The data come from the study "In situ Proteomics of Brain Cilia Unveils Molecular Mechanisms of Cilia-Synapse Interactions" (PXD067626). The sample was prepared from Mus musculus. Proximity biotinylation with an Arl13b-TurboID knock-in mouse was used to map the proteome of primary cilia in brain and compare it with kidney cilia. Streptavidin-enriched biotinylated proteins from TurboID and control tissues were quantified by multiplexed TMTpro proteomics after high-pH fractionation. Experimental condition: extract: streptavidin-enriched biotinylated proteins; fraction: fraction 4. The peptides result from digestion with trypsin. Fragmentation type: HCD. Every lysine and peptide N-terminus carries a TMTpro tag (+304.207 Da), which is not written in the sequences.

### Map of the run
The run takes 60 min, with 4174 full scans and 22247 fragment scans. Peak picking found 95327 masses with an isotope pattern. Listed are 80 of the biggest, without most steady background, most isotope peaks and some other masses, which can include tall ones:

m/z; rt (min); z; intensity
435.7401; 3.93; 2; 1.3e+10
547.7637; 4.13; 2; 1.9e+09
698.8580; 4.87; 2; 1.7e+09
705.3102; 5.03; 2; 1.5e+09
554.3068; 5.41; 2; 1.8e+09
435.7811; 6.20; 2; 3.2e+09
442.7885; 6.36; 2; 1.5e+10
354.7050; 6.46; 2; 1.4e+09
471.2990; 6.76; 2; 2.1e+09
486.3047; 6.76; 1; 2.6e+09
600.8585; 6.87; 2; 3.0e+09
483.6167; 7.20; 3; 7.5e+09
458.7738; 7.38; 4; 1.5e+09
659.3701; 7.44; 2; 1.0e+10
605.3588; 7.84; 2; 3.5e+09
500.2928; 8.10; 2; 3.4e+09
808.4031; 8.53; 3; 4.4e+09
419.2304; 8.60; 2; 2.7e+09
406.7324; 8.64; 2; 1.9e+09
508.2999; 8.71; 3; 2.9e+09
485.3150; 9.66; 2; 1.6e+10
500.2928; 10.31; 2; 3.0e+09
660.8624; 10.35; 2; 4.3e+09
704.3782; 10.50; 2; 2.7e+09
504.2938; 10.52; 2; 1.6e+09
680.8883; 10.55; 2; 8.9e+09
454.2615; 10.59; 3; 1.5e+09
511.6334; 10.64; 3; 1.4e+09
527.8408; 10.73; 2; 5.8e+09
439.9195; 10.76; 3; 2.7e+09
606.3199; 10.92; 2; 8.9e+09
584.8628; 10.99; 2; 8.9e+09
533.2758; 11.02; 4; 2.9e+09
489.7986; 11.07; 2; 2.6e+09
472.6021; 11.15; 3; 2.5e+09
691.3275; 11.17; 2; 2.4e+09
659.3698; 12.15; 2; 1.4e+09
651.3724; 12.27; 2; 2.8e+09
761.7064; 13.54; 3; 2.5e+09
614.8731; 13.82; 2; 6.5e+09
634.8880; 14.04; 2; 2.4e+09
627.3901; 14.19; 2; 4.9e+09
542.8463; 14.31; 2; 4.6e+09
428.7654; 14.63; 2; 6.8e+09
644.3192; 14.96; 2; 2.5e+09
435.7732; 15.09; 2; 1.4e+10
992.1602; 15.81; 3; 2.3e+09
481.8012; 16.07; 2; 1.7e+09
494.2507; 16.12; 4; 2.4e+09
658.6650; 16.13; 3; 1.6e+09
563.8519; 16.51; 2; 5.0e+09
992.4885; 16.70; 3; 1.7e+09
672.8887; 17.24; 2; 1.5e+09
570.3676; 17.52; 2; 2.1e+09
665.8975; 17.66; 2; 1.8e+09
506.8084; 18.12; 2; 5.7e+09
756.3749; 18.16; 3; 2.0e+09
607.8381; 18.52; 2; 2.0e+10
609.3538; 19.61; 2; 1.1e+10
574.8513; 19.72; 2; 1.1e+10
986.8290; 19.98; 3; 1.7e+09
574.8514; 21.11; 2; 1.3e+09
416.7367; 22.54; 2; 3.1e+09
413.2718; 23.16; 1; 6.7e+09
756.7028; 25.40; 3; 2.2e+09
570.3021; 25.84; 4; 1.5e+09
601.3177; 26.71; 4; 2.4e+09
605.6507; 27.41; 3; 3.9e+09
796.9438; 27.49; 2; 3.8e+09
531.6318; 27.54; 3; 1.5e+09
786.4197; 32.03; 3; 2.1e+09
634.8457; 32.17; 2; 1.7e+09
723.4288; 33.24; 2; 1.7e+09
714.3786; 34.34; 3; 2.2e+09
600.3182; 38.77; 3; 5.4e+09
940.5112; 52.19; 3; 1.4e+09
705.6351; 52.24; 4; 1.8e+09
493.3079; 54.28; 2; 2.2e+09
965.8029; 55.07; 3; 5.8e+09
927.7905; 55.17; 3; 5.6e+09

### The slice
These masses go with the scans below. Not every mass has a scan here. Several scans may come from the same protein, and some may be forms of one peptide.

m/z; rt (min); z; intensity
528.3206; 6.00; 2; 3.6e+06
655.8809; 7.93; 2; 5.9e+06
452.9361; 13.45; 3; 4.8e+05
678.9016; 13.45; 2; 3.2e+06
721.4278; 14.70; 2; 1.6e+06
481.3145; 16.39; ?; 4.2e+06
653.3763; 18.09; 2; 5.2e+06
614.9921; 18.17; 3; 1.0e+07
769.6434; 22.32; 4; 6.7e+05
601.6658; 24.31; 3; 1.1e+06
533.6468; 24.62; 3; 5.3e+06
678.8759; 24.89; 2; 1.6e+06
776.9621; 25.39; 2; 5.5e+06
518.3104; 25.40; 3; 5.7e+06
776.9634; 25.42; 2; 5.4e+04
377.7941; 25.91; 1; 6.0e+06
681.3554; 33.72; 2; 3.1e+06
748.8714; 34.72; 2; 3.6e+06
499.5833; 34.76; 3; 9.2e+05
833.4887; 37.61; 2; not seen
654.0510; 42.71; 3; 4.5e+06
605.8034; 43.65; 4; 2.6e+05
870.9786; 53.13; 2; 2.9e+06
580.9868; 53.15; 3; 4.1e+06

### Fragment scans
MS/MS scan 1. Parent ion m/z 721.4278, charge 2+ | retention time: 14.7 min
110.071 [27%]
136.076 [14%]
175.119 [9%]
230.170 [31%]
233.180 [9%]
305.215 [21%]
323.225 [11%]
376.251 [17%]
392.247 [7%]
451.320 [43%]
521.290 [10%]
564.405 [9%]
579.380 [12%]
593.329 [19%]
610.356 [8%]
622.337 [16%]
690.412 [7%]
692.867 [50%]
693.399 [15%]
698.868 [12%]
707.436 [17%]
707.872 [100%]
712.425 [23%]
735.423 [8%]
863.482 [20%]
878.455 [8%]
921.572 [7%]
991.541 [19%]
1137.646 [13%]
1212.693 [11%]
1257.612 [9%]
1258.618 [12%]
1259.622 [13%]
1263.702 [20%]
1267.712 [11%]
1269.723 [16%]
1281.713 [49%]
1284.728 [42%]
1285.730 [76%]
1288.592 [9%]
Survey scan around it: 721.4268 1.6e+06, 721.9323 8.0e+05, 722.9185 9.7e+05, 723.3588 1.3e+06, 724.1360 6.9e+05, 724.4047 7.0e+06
Candidate sequences: {"SETLQQK": "very strong, 99%"}
Source protein: Microtubule-associated protein 1A (Map1a, Q9QYR6)
Fragment ions:
  305.215 cleaved tag
  392.247 b1
  451.320 y1
  521.290 b2
  579.380 y2
  622.337 b3
  690.412 y3-NH3
  707.436 y3
  712.425 p-H2O++
  735.423 b4
  863.482 b5
  921.572 y5
  991.541 b6

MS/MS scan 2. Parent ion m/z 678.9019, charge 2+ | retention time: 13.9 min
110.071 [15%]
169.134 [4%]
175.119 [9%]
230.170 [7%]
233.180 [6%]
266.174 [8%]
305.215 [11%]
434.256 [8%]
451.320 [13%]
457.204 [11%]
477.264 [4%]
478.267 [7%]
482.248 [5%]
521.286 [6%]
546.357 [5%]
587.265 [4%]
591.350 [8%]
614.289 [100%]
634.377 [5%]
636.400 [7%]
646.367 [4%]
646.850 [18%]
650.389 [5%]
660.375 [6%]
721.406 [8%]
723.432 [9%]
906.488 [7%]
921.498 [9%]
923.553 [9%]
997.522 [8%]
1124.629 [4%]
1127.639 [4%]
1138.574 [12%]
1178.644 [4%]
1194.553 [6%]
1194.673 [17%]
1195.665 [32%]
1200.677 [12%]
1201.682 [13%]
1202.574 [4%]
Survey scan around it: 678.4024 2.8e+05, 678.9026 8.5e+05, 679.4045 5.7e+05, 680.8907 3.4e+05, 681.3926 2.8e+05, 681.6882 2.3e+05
Candidate sequences: {"ESLSGQK": "strong, 95%"}
Source protein: E3 ubiquitin-protein ligase RBBP6 (Rbbp6, P97868)
Fragment ions:
  305.215 cleaved tag
  434.256 b1
  451.320 y1
  521.286 b2
  634.377 b3
  636.400 y3
  721.406 b4
  723.432 y4
  906.488 b6
  923.553 y6

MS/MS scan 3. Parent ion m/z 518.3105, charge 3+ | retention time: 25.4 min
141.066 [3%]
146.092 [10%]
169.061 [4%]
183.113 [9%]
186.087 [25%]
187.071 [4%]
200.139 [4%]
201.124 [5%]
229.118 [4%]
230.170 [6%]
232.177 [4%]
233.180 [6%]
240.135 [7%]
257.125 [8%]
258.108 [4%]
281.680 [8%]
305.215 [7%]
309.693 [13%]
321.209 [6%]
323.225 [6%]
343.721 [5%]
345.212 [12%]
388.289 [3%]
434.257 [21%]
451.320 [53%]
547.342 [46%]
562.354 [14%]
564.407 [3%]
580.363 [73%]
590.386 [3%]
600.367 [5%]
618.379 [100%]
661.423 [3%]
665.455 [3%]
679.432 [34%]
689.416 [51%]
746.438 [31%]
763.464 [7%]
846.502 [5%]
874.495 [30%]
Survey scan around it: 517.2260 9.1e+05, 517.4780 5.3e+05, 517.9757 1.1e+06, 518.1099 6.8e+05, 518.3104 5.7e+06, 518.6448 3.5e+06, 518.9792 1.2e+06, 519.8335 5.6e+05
Candidate sequences: {"ELAAGQVEK": "very strong, 99%"}
Source protein: E3 ubiquitin-protein ligase RBBP6 (Rbbp6, P97868)
Fragment ions:
  186.087 int. GQ
  201.124 int. VE-CO
  229.118 int. VE
  257.125 int. AGQ
  281.680 y2-H2O++
  305.215 cleaved tag
  434.257 b1
  451.320 y1
  547.342 b2
  562.354 y2-H2O
  580.363 y2
  590.386 a3
  600.367 b3-H2O
  618.379 b3
  661.423 y3-H2O
  679.432 y3
  689.416 b4
  746.438 b5
  846.502 y5-H2O
  874.495 b6

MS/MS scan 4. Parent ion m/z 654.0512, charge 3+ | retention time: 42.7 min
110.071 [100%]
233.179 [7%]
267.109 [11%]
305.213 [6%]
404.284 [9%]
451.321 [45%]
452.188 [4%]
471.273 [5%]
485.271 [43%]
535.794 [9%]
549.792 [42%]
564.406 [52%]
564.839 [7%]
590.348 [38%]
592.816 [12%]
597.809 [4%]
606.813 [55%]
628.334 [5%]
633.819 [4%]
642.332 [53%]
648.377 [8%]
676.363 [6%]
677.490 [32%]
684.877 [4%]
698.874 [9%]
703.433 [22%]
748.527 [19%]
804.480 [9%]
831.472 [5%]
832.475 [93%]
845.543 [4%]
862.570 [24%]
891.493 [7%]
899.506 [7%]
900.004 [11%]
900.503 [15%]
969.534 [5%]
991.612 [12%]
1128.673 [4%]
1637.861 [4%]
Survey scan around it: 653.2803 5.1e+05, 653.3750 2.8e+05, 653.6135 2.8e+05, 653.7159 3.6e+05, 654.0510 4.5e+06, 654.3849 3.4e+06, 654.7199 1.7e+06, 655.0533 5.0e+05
Candidate sequences: {"VADLEHENALLK": "very strong, 99%"}
Source protein: Unconventional myosin-Vb (Myo5b, P21271)
Fragment ions:
  110.071 H immonium
  267.109 int. EH
  305.213 cleaved tag
  404.284 b1
  451.321 y1
  452.188 int. HENA
  485.271 b6++
  549.792 b7++
  564.406 y2
  564.839 y7++
  590.348 b3
  597.809 b8-H2O++
  606.813 b8++
  633.819 b9-NH3++
  642.332 b9++
  648.377 p-NH3+++
  677.490 y3
  698.874 b10++
  703.433 b4
  748.527 y4
  804.480 a5
  832.475 b5
  845.543 y5-NH3
  862.570 y5
  969.534 b6
  991.612 y6
  1128.673 y7

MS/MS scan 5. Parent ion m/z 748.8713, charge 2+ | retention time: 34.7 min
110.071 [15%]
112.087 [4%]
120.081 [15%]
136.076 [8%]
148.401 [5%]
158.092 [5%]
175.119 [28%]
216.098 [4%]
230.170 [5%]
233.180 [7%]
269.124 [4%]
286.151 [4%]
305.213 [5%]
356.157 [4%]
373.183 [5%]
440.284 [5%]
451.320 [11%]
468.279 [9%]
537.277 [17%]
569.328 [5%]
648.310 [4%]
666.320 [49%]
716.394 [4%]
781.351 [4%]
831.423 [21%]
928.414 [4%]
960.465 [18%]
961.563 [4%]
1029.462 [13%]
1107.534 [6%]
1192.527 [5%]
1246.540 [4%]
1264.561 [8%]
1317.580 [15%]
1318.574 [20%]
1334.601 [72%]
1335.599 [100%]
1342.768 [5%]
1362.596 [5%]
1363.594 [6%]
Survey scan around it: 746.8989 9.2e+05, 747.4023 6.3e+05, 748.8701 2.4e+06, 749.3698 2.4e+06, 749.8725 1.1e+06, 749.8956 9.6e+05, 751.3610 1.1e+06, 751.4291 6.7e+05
Candidate sequences: {"YTFDEFSQR": "very strong, 99%"}
Source protein: Unconventional myosin-VIIb (Myo7b, Q99MZ6)
Fragment ions:
  112.087 R-NH3 immonium
  120.081 F immonium
  136.076 Y immonium
  158.092 y1-NH3
  175.119 y1
  216.098 int. SQ
  286.151 y2-NH3
  305.213 cleaved tag
  373.183 y3-NH3
  440.284 a1
  468.279 b1
  537.277 y4
  569.328 b2
  648.310 y5-H2O
  666.320 y5
  716.394 b3
  781.351 y6
  831.423 b4
  928.414 y7
  960.465 b5
  1029.462 y8
  1107.534 b6

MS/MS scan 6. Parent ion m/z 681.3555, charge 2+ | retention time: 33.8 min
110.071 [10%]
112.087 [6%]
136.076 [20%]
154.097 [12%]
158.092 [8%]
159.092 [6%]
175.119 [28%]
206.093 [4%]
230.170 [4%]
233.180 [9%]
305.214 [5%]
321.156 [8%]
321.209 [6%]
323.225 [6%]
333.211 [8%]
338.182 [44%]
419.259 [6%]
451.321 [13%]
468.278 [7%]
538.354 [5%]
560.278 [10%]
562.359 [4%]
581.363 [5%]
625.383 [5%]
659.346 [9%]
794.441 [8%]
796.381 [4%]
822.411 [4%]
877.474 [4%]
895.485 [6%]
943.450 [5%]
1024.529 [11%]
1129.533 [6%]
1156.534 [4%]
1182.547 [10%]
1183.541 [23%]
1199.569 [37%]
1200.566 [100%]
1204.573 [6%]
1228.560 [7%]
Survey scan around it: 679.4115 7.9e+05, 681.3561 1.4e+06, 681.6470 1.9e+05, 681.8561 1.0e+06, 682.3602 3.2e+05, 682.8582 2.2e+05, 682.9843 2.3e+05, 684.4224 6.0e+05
Candidate sequences: {"NFDLTEYR": "very strong, 99%"}
Source protein: Unconventional myosin-Vb (Myo5b, P21271)
Fragment ions:
  112.087 R-NH3 immonium
  136.076 Y immonium
  158.092 y1-NH3
  175.119 y1
  305.214 cleaved tag
  321.156 y2-NH3
  338.182 y2
  419.259 b1
  794.441 b4
  796.381 y6
  877.474 b5-H2O
  895.485 b5
  943.450 y7
  1024.529 b6

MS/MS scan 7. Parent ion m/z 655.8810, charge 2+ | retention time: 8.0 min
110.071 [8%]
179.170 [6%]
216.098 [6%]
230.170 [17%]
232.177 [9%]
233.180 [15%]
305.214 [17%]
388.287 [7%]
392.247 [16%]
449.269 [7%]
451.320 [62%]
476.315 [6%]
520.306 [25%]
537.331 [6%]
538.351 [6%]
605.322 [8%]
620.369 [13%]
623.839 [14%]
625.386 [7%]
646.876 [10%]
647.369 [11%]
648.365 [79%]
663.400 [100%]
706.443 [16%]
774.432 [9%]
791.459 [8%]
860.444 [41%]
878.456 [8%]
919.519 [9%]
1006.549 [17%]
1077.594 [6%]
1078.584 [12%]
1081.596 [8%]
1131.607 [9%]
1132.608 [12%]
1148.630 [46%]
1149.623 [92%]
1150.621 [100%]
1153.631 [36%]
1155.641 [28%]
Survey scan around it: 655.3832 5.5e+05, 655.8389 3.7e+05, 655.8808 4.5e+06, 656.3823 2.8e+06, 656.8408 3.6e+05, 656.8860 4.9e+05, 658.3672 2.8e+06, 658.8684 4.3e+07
Candidate sequences: {"SGAQPDK": "strong, 95%"}
Source protein: E3 ubiquitin-protein ligase RBBP6 (Rbbp6, P97868)
Fragment ions:
  305.214 cleaved tag
  392.247 b1
  449.269 b2
  451.320 y1
  520.306 b3
  620.369 a4
  646.876 p-H2O++
  647.369 p-NH3++
  648.365 b4
  663.400 y3
  774.432 y4-NH3
  791.459 y4
  860.444 b6
  919.519 y6

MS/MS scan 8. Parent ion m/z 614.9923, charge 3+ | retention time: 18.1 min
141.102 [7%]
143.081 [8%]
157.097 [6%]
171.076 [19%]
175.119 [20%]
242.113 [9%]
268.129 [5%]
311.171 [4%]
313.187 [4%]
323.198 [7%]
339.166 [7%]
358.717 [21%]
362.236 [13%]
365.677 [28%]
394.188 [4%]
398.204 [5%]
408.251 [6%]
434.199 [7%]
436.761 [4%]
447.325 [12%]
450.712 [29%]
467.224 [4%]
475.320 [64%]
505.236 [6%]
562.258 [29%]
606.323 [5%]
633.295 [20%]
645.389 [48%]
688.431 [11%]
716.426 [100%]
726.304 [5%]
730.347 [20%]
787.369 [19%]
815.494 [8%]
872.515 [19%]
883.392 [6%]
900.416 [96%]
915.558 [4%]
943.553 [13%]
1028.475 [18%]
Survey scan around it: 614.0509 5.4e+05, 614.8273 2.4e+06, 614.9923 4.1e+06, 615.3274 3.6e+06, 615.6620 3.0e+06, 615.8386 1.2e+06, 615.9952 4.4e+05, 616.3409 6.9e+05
Candidate sequences: {"GIP[+15.9949]GAVGAP[+15.9949]GPAGASGDR": "moderate, 75%"}
Source protein: Collagen alpha-2(I) chain (Col1a2, Q01149), if the peptide is right
Fragment ions:
  143.081 int. P[+15.9949]G-CO
  157.097 int. VG
  171.076 int. P[+15.9949]G
  175.119 y1
  242.113 int. P[+15.9949]GA
  268.129 int. P[+15.9949]GP
  339.166 int. AP[+15.9949]GP
  362.236 b1
  365.677 y8++
  394.188 y9++
  398.204 int. P[+15.9949]GAVG
  434.199 y4
  447.325 a2
  450.712 y10++
  467.224 int. P[+15.9949]GPAGA
  475.320 b2
  505.236 y5
  562.258 y6
  633.295 y7
  645.389 b4
  688.431 a5
  716.426 b5
  730.347 y8
  787.369 y9
  815.494 b6
  872.515 b7
  883.392 y10-NH3
  900.416 y10
  915.558 a8
  943.553 b8
  1028.475 y12

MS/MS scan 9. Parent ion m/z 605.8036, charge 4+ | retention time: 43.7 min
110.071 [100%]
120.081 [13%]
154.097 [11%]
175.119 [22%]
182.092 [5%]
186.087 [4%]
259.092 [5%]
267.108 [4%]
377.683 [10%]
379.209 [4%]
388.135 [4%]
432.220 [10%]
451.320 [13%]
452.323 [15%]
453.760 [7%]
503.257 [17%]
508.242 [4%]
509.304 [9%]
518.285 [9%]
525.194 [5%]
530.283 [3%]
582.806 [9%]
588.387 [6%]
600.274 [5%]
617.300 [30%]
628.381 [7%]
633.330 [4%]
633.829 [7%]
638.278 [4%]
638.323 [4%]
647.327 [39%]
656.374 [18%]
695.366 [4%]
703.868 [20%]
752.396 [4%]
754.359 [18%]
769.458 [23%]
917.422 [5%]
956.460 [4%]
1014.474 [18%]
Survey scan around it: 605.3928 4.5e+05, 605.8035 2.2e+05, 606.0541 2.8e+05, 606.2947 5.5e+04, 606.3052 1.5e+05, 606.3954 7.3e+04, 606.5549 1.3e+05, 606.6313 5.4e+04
Candidate sequences: {"FGFLHEEELPYHNAAADR": "very strong, 99%"}
Source protein: USP6 N-terminal-like protein (Usp6nl, Q80XC3)
Fragment ions:
  110.071 H immonium
  120.081 F immonium
  175.119 y1
  186.087 int. NA
  259.092 int. EE
  267.108 int. HE
  377.683 y7++
  388.135 int. EEE
  432.220 y4
  453.760 b5++
  503.257 y5
  509.304 b2
  518.285 b6++
  525.194 int. HEEE
  582.806 b7++
  600.274 y6-NH3
  617.300 y6
  628.381 a3
  638.323 b8-H2O++
  647.327 b8++
  656.374 b3
  703.868 b9++
  752.396 b10++
  754.359 y7
  769.458 b4
  917.422 y8
  956.460 y16++
  1014.474 y9

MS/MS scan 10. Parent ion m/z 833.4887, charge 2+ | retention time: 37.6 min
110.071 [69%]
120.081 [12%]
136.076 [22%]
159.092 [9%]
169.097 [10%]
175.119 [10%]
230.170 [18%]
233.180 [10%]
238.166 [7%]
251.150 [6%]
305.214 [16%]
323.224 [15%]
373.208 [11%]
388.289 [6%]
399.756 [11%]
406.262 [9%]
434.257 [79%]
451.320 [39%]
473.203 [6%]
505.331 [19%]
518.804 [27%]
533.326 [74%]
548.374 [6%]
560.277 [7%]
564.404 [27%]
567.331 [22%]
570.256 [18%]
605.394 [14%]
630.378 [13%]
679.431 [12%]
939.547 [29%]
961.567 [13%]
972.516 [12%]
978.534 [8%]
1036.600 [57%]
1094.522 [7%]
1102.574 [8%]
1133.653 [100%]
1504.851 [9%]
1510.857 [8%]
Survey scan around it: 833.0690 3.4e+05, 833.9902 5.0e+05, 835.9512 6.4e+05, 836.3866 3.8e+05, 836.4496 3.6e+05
Candidate sequences: {"EVPPPYDIK": "very strong, 99%"}
Source protein: E3 ubiquitin-protein ligase RBBP6 (Rbbp6, P97868)
Fragment ions:
  136.076 Y immonium
  305.214 cleaved tag
  406.262 a1
  434.257 b1
  451.320 y1
  473.203 int. PPYD
  505.331 a2
  518.804 y6++
  533.326 b2
  564.404 y2
  567.331 y7++
  570.256 int. PPPYD
  630.378 b3
  679.431 y3
  939.547 y5
  1036.600 y6
  1102.574 b7
  1133.653 y7

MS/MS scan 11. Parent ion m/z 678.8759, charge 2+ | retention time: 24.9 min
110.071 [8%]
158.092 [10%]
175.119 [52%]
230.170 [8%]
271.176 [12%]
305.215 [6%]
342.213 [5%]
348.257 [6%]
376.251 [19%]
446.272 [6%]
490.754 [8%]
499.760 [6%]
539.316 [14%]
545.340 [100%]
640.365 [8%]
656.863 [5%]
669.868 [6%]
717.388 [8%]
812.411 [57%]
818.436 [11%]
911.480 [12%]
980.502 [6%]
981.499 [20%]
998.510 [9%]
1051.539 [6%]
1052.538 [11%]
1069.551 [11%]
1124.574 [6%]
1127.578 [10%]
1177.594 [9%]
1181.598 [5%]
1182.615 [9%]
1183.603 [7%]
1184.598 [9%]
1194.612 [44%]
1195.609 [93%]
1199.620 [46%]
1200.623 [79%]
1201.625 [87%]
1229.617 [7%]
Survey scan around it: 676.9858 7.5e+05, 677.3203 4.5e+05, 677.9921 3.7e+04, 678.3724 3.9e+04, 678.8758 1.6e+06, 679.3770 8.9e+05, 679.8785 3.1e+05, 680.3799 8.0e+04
Candidate sequences: {"AYTGDVSALR": "very strong, 99%"}
Source protein: Glutaminase kidney isoform, mitochondrial (Gls, D3Z7P3)
Fragment ions:
  158.092 y1-NH3
  175.119 y1
  271.176 y2-NH3
  305.215 cleaved tag
  342.213 y3-NH3
  348.257 a1
  376.251 b1
  446.272 y4
  539.316 b2
  545.340 y5
  640.365 b3
  669.868 p-H2O++
  717.388 y7
  812.411 b5
  818.436 y8
  911.480 b6
  980.502 b7-H2O
  981.499 y9
  998.510 b7
  1051.539 b8-H2O
  1069.551 b8

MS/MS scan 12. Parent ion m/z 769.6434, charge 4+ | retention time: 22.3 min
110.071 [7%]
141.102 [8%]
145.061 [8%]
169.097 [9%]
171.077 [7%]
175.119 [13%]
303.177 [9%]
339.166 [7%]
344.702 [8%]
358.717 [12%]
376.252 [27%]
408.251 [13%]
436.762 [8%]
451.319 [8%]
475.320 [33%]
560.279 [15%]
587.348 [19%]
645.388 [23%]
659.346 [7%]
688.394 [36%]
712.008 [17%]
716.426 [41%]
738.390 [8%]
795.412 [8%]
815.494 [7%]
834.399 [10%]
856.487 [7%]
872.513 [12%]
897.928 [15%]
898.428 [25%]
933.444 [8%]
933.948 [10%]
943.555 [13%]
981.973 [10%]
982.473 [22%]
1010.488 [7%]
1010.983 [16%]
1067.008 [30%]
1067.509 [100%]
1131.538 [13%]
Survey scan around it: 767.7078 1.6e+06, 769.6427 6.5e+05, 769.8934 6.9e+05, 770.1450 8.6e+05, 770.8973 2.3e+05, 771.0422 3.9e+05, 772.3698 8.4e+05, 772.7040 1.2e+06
Candidate sequences: {"GIP[+15.9949]GAVGAP[+15.9949]GPAGASGDRGEAGAAGPSGPAGPR": "weak, 40%"}
Source protein: Collagen alpha-2(I) chain (Col1a2, Q01149), if the peptide is right
Fragment ions:
  175.119 y1
  339.166 int. AP[+15.9949]GP
  475.320 b2
  645.388 b4
  716.426 b5
  738.390 y8
  795.412 y9
  815.494 b6
  872.513 b7
  897.928 y21++
  898.428 y21++ M+1
  933.444 y22++
  933.948 y22++ M+1
  943.555 b8
  981.973 y23++
  982.473 y23++ M+1
  1010.488 y24++
  1067.008 y25++

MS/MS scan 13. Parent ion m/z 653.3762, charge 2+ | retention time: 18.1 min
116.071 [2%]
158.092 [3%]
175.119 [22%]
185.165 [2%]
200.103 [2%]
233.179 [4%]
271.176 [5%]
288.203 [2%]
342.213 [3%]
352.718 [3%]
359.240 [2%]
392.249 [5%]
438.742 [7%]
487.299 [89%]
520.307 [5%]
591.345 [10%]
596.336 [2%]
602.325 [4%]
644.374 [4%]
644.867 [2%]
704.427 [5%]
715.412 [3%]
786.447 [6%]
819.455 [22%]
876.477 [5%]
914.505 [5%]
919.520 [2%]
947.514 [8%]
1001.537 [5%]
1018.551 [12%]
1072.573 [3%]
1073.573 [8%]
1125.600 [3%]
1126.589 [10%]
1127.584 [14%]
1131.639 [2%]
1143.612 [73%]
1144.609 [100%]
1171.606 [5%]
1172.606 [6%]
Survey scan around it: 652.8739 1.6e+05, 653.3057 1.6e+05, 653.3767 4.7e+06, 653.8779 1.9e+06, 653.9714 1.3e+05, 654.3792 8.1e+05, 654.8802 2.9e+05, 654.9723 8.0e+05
Candidate sequences: {"SQALDGAAIR": "very strong, 99%"}
Source protein: Unconventional myosin-VIIb (Myo7b, Q99MZ6)
Fragment ions:
  158.092 y1-NH3
  175.119 y1
  200.103 int. QA
  271.176 y2-NH3
  288.203 y2
  342.213 y3-NH3
  359.240 y3
  392.249 b1
  487.299 y5
  520.307 b2
  591.345 b3
  602.325 y6
  644.374 p-H2O++
  644.867 p-NH3++
  704.427 b4
  715.412 y7
  786.447 y8
  819.455 b5
  876.477 b6
  914.505 y9
  919.520 a7
  947.514 b7
  1001.537 b8-NH3
  1018.551 b8
  1131.639 b9

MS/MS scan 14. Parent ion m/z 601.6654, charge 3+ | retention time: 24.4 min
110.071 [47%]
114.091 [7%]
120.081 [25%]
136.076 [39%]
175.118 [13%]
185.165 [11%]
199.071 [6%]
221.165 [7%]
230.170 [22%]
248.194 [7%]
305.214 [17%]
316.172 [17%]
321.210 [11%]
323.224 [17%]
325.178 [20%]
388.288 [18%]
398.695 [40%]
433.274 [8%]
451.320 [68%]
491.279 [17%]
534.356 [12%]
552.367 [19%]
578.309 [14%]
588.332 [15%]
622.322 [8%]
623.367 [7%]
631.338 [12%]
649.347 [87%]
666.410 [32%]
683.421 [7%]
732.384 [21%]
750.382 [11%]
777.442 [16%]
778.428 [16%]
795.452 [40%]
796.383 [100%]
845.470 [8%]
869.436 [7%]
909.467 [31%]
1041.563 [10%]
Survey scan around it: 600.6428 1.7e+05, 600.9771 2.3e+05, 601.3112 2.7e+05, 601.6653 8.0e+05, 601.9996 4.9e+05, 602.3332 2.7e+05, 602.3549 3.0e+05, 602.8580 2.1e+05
Candidate sequences: {"GESAM[+15.9949]LVENTK": "very strong, 99%"}
Source protein: Reticulon-4 (Rtn4, Q99P72)
Fragment ions:
  305.214 cleaved tag
  451.320 y1
  491.279 b2
  534.356 y2-H2O
  552.367 y2
  578.309 b3
  631.338 b4-H2O
  649.347 b4
  666.410 y3
  732.384 b5-CH4SO
  777.442 y4-H2O
  778.428 y4-NH3
  795.452 y4
  796.383 b5
  845.470 b6-CH4SO
  909.467 b6

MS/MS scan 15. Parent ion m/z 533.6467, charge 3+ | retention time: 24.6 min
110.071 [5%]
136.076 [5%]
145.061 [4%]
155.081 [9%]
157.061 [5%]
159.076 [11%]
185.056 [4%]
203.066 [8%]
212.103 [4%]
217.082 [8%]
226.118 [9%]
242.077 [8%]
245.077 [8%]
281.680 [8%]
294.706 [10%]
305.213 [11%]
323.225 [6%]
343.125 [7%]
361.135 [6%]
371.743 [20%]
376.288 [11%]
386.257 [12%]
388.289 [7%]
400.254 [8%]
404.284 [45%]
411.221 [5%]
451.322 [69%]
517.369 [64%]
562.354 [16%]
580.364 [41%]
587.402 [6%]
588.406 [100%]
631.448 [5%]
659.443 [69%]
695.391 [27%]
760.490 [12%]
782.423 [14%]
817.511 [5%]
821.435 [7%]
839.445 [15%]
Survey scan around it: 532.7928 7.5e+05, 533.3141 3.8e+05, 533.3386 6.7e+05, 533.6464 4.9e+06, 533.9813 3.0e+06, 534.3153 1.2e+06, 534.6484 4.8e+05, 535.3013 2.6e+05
Candidate sequences: {"VIAATGSDEK": "very strong, 99%"}
Source protein: Quinone oxidoreductase-like protein 2 (Cryzl2, Q3UNZ8)
Fragment ions:
  145.061 int. GS
  159.076 int. TG
  185.056 int. SD-H2O
  203.066 int. SD
  217.082 int. DE-CO
  245.077 int. DE
  281.680 y2-H2O++
  305.213 cleaved tag
  361.135 int. TGSD
  376.288 a1
  404.284 b1
  411.221 y5-H2O++
  451.322 y1
  517.369 b2
  562.354 y2-H2O
  580.364 y2
  588.406 b3
  631.448 a4
  659.443 b4
  695.391 y3
  760.490 b5
  782.423 y4
  817.511 b6
  821.435 y5-H2O
  839.445 y5

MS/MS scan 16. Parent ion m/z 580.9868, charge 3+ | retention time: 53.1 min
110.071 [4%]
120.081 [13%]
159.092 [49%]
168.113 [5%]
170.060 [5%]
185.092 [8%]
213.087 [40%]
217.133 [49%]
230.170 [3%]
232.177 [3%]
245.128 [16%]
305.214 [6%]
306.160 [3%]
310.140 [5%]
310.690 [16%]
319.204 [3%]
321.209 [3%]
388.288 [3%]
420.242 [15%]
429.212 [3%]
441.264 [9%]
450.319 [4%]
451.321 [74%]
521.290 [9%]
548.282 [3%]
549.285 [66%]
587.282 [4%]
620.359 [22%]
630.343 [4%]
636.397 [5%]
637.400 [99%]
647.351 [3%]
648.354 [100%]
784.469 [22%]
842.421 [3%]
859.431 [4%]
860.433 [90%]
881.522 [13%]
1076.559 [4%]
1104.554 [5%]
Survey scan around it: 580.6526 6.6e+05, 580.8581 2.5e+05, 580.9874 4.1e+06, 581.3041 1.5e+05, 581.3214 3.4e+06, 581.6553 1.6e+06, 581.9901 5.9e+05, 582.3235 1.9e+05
Candidate sequences: {"DEVPDPFWK": "very strong, 99%"}
Source protein: D-amino-acid oxidase (Dao, P18894)
Fragment ions:
  120.081 F immonium
  159.092 W immonium
  185.092 int. PD-CO
  213.087 int. PD
  217.133 int. PF-CO
  245.128 int. PF
  305.214 cleaved tag
  310.140 int. PDP
  310.690 y2-NH3++
  319.204 y2++
  420.242 b1
  441.264 y4++
  451.321 y1
  521.290 a2
  549.285 b2
  620.359 a3
  630.343 b3-H2O
  637.400 y2
  648.354 b3
  784.469 y3
  842.421 b5-H2O
  860.433 b5
  881.522 y4
  1076.559 a7
  1104.554 b7

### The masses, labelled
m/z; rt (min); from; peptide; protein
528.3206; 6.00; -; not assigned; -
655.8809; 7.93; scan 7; SGAQPDK; Rbbp6
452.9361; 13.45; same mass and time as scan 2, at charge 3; ESLSGQK; Rbbp6
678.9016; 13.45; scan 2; ESLSGQK; Rbbp6
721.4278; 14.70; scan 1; SETLQQK; Map1a
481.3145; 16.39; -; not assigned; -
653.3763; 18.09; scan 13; SQALDGAAIR; Myo7b
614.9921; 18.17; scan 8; GIP[+15.9949]GAVGAP[+15.9949]GPAGASGDR (uncertain); Col1a2, if the peptide is right
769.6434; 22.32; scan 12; GIP[+15.9949]GAVGAP[+15.9949]GPAGASGDRGEAGAAGPSGPAGPR (only a guess); Col1a2, if the peptide is right
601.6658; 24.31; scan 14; GESAM[+15.9949]LVENTK; Rtn4
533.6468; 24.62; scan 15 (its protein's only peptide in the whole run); VIAATGSDEK; Cryzl2 (rests on one peptide)
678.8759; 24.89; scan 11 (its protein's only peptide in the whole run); AYTGDVSALR; Gls (rests on one peptide)
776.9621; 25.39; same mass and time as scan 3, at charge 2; ELAAGQVEK; Rbbp6
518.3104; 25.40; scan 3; ELAAGQVEK; Rbbp6
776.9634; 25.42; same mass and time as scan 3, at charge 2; ELAAGQVEK; Rbbp6
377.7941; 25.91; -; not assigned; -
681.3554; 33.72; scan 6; NFDLTEYR; Myo5b
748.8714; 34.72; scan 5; YTFDEFSQR; Myo7b
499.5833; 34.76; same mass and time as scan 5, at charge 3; YTFDEFSQR; Myo7b
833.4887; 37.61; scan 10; EVPPPYDIK; Rbbp6
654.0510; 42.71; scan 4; VADLEHENALLK; Myo5b
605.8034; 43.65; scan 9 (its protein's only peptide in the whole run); FGFLHEEELPYHNAAADR; Usp6nl (rests on one peptide)
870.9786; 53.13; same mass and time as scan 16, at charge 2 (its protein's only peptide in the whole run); DEVPDPFWK; Dao (rests on one peptide)
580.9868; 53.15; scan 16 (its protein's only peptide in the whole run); DEVPDPFWK; Dao (rests on one peptide)

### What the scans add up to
- Scans 2, 3, 7 and 10: 4 peptides of E3 ubiquitin-protein ligase RBBP6 (Rbbp6, P97868). These scans cover residues 802-810, 1422-1428, 1507-1513 and 1601-1609 of its 1790 residues.
- Scans 4 and 6: 2 peptides of Unconventional myosin-Vb (Myo5b, P21271). These scans cover residues 1018-1029 and 1554-1561 of its 1818 residues.
- Scans 5 and 13: 2 peptides of Unconventional myosin-VIIb (Myo7b, Q99MZ6). These scans cover residues 695-703 and 760-769 of its 2113 residues.